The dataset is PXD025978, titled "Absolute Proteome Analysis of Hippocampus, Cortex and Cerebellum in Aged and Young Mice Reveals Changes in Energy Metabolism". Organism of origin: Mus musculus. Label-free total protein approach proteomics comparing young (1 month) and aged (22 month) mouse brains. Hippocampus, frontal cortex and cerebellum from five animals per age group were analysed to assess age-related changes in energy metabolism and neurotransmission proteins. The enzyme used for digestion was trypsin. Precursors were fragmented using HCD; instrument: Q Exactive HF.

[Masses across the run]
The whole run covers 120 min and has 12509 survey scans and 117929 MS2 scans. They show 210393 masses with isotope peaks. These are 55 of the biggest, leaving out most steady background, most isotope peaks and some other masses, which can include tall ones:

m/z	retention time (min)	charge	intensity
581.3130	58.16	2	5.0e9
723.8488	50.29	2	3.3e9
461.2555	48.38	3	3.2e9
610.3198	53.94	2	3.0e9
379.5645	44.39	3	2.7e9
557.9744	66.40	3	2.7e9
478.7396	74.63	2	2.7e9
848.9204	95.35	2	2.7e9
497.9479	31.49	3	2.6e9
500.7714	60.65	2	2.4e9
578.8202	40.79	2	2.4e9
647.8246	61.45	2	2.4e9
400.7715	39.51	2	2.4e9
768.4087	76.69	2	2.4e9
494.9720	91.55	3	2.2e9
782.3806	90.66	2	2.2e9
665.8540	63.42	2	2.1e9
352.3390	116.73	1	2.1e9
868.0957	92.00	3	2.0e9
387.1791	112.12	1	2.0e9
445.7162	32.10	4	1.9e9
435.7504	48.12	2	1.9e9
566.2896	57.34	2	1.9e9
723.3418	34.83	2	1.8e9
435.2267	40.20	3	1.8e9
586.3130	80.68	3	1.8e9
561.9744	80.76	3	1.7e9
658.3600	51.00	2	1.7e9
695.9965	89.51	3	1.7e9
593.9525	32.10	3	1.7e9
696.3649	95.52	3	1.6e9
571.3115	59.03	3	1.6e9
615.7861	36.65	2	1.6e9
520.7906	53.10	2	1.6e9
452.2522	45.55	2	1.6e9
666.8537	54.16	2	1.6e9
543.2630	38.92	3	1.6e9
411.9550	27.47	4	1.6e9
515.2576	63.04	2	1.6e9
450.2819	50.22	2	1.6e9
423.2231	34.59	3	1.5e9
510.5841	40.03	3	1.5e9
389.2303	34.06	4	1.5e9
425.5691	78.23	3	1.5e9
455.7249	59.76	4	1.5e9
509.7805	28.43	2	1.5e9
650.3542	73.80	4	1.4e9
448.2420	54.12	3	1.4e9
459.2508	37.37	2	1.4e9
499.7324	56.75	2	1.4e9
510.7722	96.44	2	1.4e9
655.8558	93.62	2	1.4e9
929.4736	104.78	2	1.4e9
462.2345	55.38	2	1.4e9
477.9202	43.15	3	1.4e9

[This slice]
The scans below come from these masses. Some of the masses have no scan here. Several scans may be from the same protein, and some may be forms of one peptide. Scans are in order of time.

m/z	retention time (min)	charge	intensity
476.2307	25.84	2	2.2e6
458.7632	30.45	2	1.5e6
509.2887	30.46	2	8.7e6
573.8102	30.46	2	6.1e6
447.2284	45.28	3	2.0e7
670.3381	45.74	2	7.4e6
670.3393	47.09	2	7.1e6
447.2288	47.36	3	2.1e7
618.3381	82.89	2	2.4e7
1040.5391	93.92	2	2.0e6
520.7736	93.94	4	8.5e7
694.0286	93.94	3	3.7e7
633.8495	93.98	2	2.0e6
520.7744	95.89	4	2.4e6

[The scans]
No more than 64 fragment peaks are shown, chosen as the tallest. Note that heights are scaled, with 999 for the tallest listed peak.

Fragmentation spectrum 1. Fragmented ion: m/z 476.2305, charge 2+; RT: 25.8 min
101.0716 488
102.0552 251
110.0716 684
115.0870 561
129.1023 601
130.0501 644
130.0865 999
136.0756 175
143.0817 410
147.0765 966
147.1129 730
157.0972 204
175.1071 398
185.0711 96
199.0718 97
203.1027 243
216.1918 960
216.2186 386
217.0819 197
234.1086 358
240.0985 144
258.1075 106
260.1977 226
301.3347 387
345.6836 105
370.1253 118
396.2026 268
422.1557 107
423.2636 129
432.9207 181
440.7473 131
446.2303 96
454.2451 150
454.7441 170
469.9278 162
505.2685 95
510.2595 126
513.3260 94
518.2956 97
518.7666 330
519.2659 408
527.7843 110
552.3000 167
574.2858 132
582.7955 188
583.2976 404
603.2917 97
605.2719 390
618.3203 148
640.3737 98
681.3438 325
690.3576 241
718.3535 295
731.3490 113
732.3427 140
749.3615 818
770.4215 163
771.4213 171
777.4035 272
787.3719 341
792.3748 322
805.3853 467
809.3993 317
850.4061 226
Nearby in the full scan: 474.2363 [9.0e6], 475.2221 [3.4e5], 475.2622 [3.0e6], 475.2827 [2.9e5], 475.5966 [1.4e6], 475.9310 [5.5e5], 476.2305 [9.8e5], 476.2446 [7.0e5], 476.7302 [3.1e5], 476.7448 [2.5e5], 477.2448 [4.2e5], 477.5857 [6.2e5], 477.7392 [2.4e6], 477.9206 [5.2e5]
Sequence: TTMRDLSQ, 0.99
Labelled peaks:
147.0765  y1+
749.3615  y6+
130.0501  y1-NH3+
101.0716  imm Q
805.3853  b7+
175.1071  a2+
605.2719  b5+
234.1086  y2+
787.3719  b7-H2O+
718.3535  b6+
203.1027  b2+
690.3576  a6+
850.4061  y7+
217.0819  y2-NH3+
618.3203  y5+
731.3490  y6-H2O+

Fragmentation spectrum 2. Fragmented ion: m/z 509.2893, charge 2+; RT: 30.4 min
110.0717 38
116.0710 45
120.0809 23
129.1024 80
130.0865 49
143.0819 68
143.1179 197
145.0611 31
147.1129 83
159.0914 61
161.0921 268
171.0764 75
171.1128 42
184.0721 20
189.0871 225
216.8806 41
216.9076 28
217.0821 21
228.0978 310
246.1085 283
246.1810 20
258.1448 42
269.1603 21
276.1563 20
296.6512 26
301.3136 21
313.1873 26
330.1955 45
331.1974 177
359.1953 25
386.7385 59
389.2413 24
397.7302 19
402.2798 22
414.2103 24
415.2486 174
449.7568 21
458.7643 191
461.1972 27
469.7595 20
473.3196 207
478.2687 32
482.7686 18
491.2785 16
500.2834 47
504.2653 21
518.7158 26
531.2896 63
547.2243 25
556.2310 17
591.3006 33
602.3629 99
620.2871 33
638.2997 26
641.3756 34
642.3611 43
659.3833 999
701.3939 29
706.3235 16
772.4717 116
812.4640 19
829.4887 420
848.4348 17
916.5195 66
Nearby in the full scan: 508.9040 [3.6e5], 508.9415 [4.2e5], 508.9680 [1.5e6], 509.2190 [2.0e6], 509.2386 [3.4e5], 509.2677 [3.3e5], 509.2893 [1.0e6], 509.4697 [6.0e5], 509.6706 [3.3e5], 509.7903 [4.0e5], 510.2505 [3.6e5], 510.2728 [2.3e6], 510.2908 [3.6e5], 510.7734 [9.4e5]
Sequence: TSGIGEARVK, 0.99
Labelled peaks:
659.3833  y6+
829.4887  y8+
228.0978  b3-H2O+
246.1085  b3+
161.0921  a2+
189.0871  b2+
473.3196  y4+
143.1179  internal GI-CO
458.7643  y9++
331.1974  a4+
415.2486  y8++
772.4717  y7+
602.3629  y5+
147.1129  y1+
129.1024  y1-H2O+
171.0764  b2-H2O+
916.5195  y9+
386.7385  y7++
130.0865  y1-NH3+
500.2834  parent-H2O++
330.1955  y6++
642.3611  y6-NH3+
171.1128  internal GI
258.1448  internal SGI
641.3756  y6-H2O+
145.0611  internal SG
359.1953  b4+
414.2103  internal GEAR
402.2798  y3+
449.7568  y9-H2O++
246.1810  y2+
812.4640  y8-NH3+

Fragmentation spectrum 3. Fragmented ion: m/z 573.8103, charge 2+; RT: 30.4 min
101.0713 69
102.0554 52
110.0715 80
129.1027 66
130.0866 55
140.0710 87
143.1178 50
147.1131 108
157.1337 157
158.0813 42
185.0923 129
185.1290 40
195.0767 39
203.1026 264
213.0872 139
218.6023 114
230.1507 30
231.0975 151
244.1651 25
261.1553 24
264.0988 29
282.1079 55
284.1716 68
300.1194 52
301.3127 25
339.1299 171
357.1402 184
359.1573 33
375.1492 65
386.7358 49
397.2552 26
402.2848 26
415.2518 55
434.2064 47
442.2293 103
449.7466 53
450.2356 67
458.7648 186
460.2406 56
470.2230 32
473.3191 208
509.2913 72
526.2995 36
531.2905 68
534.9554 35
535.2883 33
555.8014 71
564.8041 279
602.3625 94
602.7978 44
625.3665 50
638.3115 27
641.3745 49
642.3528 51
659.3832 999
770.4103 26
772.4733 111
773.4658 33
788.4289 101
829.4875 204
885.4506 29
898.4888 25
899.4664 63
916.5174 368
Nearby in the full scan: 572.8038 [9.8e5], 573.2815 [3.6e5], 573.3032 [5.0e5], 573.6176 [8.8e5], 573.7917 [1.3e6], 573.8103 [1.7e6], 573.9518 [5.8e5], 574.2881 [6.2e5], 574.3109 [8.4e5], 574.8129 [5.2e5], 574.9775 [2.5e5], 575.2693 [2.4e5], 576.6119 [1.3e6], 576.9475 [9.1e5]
Against scan 2, the neutral mass is about 129.04 Da heavier. The two peak together, so the shorter may have broken off the longer in the ion source. Recurring here: that scan's y5+, y6+, y7+, y7++, y8+, y8++, y9+ and y9++. Moved by the same mass: that scan's b3+ to 375.1492 (b4+ here).
Sequence: ETSGIGEARVK, 0.99
Labelled peaks:
659.3832  y6+
916.5174  y9+
564.8041  parent-H2O++
203.1026  a2+
473.3191  y4+
829.4875  y8+
458.7648  y9++
357.1402  b4-H2O+
231.0975  b2+
213.0872  b2-H2O+
772.4733  y7+
147.1131  y1+
602.3625  y5+
509.2913  y10++
129.1027  y1-H2O+
375.1492  b4+
415.2518  y8++
130.0866  y1-NH3+
300.1194  b3-H2O+
102.0554  a1+
642.3528  y6-NH3+
386.7358  y7++
641.3745  y6-H2O+
470.2230  b5-H2O+
402.2848  y3+

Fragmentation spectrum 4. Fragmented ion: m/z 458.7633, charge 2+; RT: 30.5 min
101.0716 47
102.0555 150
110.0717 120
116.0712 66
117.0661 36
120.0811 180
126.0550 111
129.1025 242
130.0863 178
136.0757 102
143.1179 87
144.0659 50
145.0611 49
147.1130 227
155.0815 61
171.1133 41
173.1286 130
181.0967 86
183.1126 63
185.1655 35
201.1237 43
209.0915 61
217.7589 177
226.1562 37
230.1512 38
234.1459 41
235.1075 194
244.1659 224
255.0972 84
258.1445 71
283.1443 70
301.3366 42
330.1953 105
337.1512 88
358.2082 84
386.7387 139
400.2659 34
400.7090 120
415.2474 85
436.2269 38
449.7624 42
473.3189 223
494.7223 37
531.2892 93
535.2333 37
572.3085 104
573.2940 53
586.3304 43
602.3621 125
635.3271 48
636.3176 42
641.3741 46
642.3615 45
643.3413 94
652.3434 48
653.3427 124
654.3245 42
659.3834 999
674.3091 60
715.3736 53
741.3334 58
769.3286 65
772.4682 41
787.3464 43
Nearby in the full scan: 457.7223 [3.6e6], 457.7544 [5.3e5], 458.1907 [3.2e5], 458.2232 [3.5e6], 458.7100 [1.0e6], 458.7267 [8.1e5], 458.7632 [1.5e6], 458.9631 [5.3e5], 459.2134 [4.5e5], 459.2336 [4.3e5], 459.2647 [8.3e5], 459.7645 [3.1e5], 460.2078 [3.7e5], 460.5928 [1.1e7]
Against scan 2, the neutral mass is about 101.05 Da lighter. The two peak together, so the shorter may have broken off the longer in the ion source. Recurring here: scan 2's y1+, y4+, y5+, y6+, y6++, y7+, y7++ and y8++. Moved by the same mass: that scan's b3+ to 145.0611 (b2+ here), b4+ to 258.1445 (b3+ here).
Sequence: SGIGEARVK, 0.99
Labelled peaks:
659.3834  y6+
129.1025  y1-H2O+
147.1130  y1+
473.3189  y4+
130.0863  y1-NH3+
102.0555  imm E
386.7387  y7++
602.3621  y5+
653.3427  b7-H2O+
330.1953  y6++
143.1179  internal GI-CO
415.2474  y8++
258.1445  b3+
145.0611  b2+
641.3741  y6-H2O+
642.3615  y6-NH3+
449.7624  parent-H2O++
654.3245  b7-NH3+
772.4682  y7+
171.1133  internal GI
230.1512  a3+
117.0661  a2+

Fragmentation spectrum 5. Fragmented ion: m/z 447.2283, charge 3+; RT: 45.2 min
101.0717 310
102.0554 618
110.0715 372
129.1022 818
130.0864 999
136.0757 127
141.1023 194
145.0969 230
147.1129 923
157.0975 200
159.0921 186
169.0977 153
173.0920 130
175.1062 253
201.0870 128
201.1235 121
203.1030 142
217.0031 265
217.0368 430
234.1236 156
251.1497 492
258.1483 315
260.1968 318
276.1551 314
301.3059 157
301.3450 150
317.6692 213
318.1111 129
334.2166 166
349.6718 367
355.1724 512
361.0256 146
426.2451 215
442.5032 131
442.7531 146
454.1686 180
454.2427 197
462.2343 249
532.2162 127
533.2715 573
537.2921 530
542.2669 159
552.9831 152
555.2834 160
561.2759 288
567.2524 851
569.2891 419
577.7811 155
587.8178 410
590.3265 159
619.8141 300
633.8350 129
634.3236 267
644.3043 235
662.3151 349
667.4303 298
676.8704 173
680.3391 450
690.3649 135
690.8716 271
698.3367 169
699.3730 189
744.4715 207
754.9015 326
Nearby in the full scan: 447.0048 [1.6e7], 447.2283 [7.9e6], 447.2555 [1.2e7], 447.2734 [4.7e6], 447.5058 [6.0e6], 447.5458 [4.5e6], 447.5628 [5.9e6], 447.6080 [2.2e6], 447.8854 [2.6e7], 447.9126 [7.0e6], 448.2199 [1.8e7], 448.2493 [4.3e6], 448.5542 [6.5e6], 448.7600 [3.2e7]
Sequence: TTMRDLSQM[Oxidation]LK, 0.55; alternatively TTM[Oxidation]RDLSQMLK, 0.30
The peaks do not settle the modification site.
Labelled peaks for the first candidate:
130.0864  y1-NH3+
147.1129  y1+
129.1022  y1-H2O+
537.2921  y9-CH4SO++
569.2891  y9++
587.8178  y10-CH4SO++
260.1968  y2+
101.0717  imm Q
619.8141  y10++
175.1062  a2+
203.1030  b2+

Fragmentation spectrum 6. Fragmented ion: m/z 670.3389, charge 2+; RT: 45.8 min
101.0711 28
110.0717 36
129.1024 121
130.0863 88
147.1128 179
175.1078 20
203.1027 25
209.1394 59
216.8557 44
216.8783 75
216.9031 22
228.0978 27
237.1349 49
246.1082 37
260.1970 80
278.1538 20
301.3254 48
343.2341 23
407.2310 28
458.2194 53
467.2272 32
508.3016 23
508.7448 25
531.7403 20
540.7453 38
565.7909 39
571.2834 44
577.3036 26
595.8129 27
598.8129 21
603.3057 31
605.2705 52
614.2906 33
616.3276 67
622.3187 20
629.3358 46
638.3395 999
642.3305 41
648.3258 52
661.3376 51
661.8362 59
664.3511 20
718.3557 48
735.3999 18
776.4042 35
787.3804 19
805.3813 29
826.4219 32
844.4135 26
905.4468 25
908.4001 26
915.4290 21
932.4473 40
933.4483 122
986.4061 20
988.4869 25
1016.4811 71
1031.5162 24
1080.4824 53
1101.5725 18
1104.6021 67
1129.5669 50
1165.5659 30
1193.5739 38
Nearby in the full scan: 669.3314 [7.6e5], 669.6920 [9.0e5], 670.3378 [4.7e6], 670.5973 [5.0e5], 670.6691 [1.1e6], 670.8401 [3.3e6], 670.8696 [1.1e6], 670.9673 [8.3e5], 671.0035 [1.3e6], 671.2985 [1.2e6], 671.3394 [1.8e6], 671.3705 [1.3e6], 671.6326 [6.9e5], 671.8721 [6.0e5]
Relative to scan 1, the neutral mass is about 388.22 Da heavier. Recurring here: scan 1's b2+, b5+, b6+ and b7+. Shifted by that mass: that scan's y2+ to 622.3187 (y5+ here).
Sequence: TTMRDLSQM[Oxidation]LK, 0.99
Labelled peaks:
638.3395  parent-CH4SO++
147.1128  y1+
933.4483  b8+
129.1024  y1-H2O+
130.0863  y1-NH3+
260.1970  y2+
1016.4811  b9-CH4SO+
661.8362  parent-H2O++ isotope
458.2194  b8-H2O++
1080.4824  b9+
605.2705  b5+
661.3376  parent-H2O++
1129.5669  b10-CH4SO+
718.3557  b6+
1193.5739  b10+
540.7453  b9++
467.2272  b8++
1165.5659  a10+
805.3813  b7+
407.2310  y3+
101.0711  imm Q
203.1027  b2+
905.4468  a8+
343.2341  y3-CH4SO+
915.4290  b8-H2O+
622.3187  y5+
175.1078  a2+
531.7403  b9-H2O++
787.3804  b7-H2O+
735.3999  y6+

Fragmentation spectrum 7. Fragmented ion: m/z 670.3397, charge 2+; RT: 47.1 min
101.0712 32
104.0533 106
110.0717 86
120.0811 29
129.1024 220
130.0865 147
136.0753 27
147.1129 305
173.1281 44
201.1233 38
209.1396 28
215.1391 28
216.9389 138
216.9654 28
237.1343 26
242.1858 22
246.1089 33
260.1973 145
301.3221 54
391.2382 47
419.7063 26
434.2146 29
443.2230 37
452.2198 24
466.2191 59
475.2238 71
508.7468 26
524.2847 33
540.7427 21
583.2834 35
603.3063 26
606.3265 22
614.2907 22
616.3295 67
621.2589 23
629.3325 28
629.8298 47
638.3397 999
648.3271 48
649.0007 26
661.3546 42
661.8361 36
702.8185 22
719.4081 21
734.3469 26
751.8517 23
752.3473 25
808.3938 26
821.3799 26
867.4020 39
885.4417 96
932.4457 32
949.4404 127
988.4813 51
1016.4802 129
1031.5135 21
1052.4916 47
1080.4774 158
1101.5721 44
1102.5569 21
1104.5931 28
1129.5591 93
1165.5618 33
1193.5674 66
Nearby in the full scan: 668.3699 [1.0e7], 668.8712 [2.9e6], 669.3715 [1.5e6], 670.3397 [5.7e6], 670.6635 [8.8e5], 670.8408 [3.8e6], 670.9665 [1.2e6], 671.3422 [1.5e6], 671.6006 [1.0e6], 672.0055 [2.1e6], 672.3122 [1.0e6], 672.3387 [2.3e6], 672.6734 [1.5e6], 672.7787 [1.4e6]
Same precursor as scan 6. A modification may sit on another residue here, which would move the fragments between the two sites. Recurring here: that scan's b9+, b9++, b10+, y1+ and y2+.
Sequence: TTM[Oxidation]RDLSQMLK, 0.99
Labelled peaks:
638.3397  parent-CH4SO++
147.1129  y1+
129.1024  y1-H2O+
1080.4774  b9+
130.0865  y1-NH3+
260.1973  y2+
1016.4802  b9-CH4SO+
949.4404  b8+
104.0533  imm M
885.4417  b8-CH4SO+
1129.5591  b10-CH4SO+
475.2238  b8++
1193.5674  b10+
466.2191  b8-H2O++
391.2382  y3+
1165.5618  a10+
101.0712  imm Q
821.3799  b7+
734.3469  b6+
621.2589  b5+
606.3265  y5+
242.1858  y2-H2O+
540.7427  b9++
719.4081  y6+

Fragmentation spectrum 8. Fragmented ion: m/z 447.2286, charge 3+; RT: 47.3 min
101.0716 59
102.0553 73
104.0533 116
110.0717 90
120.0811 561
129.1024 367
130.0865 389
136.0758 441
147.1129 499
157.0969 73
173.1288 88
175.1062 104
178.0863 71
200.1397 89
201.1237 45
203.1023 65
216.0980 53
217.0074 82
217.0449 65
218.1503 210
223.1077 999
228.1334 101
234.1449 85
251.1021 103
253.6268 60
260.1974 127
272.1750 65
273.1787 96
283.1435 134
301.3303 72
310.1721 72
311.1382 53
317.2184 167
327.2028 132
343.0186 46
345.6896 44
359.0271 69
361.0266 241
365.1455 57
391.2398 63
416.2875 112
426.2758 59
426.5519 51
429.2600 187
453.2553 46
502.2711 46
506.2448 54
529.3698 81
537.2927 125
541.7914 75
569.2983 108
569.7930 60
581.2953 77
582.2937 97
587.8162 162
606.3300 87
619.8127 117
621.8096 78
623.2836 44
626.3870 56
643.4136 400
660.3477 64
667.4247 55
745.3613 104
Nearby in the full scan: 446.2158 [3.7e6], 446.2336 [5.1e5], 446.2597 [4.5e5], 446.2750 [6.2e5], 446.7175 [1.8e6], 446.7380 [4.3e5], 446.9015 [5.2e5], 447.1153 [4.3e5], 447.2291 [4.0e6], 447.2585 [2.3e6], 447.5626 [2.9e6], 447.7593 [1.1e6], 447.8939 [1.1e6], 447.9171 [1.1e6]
The same neutral mass as scan 6, at another charge, but 2 min later. A modification may sit on another residue here, which would move the fragments between the two sites. The peaks in common include scan 6's b2+, y1+ and y2+.
Sequence: TTM[Oxidation]RDLSQMLK, 0.99
Labelled peaks:
147.1129  y1+
130.0865  y1-NH3+
129.1024  y1-H2O+
587.8162  y10-CH4SO++
260.1974  y2+
537.2927  y9-CH4SO++
619.8127  y10++
104.0533  imm M
569.2983  y9++
175.1062  a2+
606.3300  y5+
203.1023  b2+
391.2398  y3+
253.6268  b4++
101.0716  imm Q
506.2448  b4+
311.1382  b5++
502.2711  y4-NH3+
Probably co-isolated: SYNLVVAK (2+), giving y2+ 218.1503, b2+ 251.1021, y3+ 317.2184, b3+ 365.1455, y4+ 416.2875, y5+ 529.3698, y6+ 643.4136

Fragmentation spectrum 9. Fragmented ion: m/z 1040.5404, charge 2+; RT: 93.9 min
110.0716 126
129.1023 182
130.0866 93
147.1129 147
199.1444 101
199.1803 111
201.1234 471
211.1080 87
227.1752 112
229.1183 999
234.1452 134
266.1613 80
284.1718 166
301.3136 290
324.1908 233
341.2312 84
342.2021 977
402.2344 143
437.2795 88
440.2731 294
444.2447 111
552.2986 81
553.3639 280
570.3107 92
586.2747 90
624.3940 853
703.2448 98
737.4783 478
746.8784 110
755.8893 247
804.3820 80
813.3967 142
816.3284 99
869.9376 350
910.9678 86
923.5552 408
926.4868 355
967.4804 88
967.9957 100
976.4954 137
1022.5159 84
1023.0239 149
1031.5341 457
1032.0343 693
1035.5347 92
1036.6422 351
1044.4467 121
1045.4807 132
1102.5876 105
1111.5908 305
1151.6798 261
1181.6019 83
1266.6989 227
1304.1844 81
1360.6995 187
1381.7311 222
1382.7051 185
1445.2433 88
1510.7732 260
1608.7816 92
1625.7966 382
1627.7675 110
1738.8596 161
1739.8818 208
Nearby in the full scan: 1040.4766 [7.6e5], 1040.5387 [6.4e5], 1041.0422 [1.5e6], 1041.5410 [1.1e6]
Sequence: EVLLDEDDDLWIALRHK, 0.99
Labelled peaks:
229.1183  b2+
342.2021  b3+
624.3940  y5+
1032.0343  parent-NH3++
737.4783  y6+
201.1234  a2+
1031.5341  parent-H2O++
923.5552  y7+
1625.7966  y13+
926.4868  y15++
1036.6422  y8+
869.9376  y14++
440.2731  y3+
553.3639  y4+
1151.6798  y9+
1510.7732  y12+
755.8893  y12++
324.1908  b3-H2O+
1266.6989  y10+
1381.7311  y11+
129.1023  y1-H2O+
284.1718  y2+
1738.8596  y14+
147.1129  y1+
813.3967  y13++
110.0716  imm H
1044.4467  b9+
227.1752  internal LL
199.1803  internal LL-CO
746.8784  y12-H2O++
130.0866  y1-NH3+
1608.7816  y13-NH3+
570.3107  b5+
967.4804  b16++
437.2795  b4-H2O+
211.1080  b2-H2O+
341.2312  internal ALR
552.2986  b5-H2O+
804.3820  y13-H2O++
266.1613  y2-H2O+

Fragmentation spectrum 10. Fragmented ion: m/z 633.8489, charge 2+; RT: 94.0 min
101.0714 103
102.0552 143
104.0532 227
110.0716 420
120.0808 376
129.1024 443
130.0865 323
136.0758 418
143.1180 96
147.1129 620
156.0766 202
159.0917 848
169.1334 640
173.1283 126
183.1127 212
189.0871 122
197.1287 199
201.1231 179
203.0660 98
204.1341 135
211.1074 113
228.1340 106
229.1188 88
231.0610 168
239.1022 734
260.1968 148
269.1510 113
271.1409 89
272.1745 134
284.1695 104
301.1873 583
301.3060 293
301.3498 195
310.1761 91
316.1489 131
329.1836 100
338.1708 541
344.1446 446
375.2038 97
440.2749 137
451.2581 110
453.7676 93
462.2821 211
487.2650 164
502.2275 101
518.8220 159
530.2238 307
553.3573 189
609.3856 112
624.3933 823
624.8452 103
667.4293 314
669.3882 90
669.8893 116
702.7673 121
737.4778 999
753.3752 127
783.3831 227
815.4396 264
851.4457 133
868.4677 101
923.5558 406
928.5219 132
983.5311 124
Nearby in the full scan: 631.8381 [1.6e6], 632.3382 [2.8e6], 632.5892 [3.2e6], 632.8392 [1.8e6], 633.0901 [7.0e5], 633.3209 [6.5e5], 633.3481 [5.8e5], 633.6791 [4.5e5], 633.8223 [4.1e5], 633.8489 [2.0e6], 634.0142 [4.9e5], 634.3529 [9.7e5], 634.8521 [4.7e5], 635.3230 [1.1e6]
Compared with scan 9, this peptide measures about 813.38 Da lighter. The peaks in common include that scan's y1+, y2+, y3+, y4+, y5+, y6+ and y7+. Shifted by that mass: that scan's b9+ to 231.0610 (b2+ here).
Sequence: DDLWIALRHK, 0.99
Labelled peaks:
737.4778  y6+
159.0917  imm W
624.3933  y5+
147.1129  y1+
344.1446  b3+
129.1024  y1-H2O+
110.0716  imm H
923.5558  y7+
130.0865  y1-NH3+
530.2238  b4+
462.2821  y7++
553.3573  y4+
201.1231  internal DL-CO
231.0610  b2+
518.8220  y8++
440.2749  y3+
316.1489  a3+
983.5311  b8+
284.1695  y2+
624.8452  parent-H2O++
502.2275  a4+
203.0660  a2+
453.7676  y7-NH3++
229.1188  internal DL

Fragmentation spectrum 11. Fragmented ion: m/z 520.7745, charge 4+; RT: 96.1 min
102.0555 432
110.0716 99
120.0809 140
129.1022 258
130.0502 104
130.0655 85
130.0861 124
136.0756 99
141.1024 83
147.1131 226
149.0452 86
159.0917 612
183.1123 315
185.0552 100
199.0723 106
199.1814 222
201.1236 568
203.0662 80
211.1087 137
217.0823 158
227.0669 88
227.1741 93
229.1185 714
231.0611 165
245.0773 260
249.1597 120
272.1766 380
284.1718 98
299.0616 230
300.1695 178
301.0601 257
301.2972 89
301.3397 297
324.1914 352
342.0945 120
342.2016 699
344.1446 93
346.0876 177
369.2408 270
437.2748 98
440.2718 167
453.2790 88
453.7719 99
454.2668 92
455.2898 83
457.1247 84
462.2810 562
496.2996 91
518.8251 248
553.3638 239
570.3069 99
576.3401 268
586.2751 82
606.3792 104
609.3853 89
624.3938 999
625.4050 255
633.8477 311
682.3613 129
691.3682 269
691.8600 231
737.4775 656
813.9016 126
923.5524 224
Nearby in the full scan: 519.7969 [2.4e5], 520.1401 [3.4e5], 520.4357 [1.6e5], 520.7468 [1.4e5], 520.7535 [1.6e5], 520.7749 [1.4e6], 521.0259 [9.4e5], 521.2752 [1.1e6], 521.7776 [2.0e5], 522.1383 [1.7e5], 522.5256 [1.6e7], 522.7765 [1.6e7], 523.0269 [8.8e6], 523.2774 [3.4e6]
The same neutral mass as scan 9, in a different charge state, but 2 min later. Recurring here: scan 9's b5+, y1+, y2+, y3+, y4+, y5+, y6+ and y7+.
Sequence: EVLLDEDDDLWIALRHK, 0.99
Labelled peaks:
624.3938  y5+
229.1185  b2+
342.2016  b3+
737.4775  y6+
159.0917  imm W
201.1236  a2+
462.2810  y7++
102.0555  a1+
272.1766  internal LW-CO
324.1914  b3-H2O+
633.8477  y10++
369.2408  y6++
691.3682  y11++
576.3401  y9++
245.0773  internal DE
129.1022  y1-H2O+
518.8251  y8++
553.3638  y4+
147.1131  y1+
923.5524  y7+
199.1814  internal LL-CO
300.1695  internal LW
346.0876  internal DDD
440.2718  y3+
231.0611  internal DD
217.0823  internal DE-CO
211.1087  b2-H2O+
682.3613  y11-H2O++
130.0861  y1-NH3+
453.7719  y7-NH3++
110.0716  imm H
570.3069  b5+
284.1718  y2+
437.2748  b4-H2O+
227.1741  internal LL
344.1446  internal DDL
227.0669  internal DE-H2O
455.2898  b4+
203.0662  internal DD-CO

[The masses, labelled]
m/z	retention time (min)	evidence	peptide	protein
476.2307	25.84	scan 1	TTMRDLSQ	Stxbp1
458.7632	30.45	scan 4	SGIGEARVK	Stxbp1
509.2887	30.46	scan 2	TSGIGEARVK	Stxbp1
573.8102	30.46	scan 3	ETSGIGEARVK	Stxbp1
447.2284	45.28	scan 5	TTMRDLSQM[Oxidation]LK (site uncertain)	Stxbp1
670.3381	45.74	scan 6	TTMRDLSQM[Oxidation]LK	Stxbp1
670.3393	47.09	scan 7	TTM[Oxidation]RDLSQMLK	Stxbp1
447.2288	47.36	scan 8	TTM[Oxidation]RDLSQMLK	Stxbp1
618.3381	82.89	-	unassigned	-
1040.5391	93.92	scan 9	EVLLDEDDDLWIALRHK	Stxbp1
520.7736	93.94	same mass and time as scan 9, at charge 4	EVLLDEDDDLWIALRHK	Stxbp1
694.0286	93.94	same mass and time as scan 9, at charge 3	EVLLDEDDDLWIALRHK	Stxbp1
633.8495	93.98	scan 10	DDLWIALRHK	Stxbp1
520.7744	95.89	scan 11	EVLLDEDDDLWIALRHK	Stxbp1

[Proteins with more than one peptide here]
- Scans 1, 2, 3, 4, 5, 6, 7, 8, 9, 10 and 11: 7 peptides of Syntaxin-binding protein 1 (Stxbp1, O08599). These scans cover residues 267-294 and 322-332 of its 594 residues.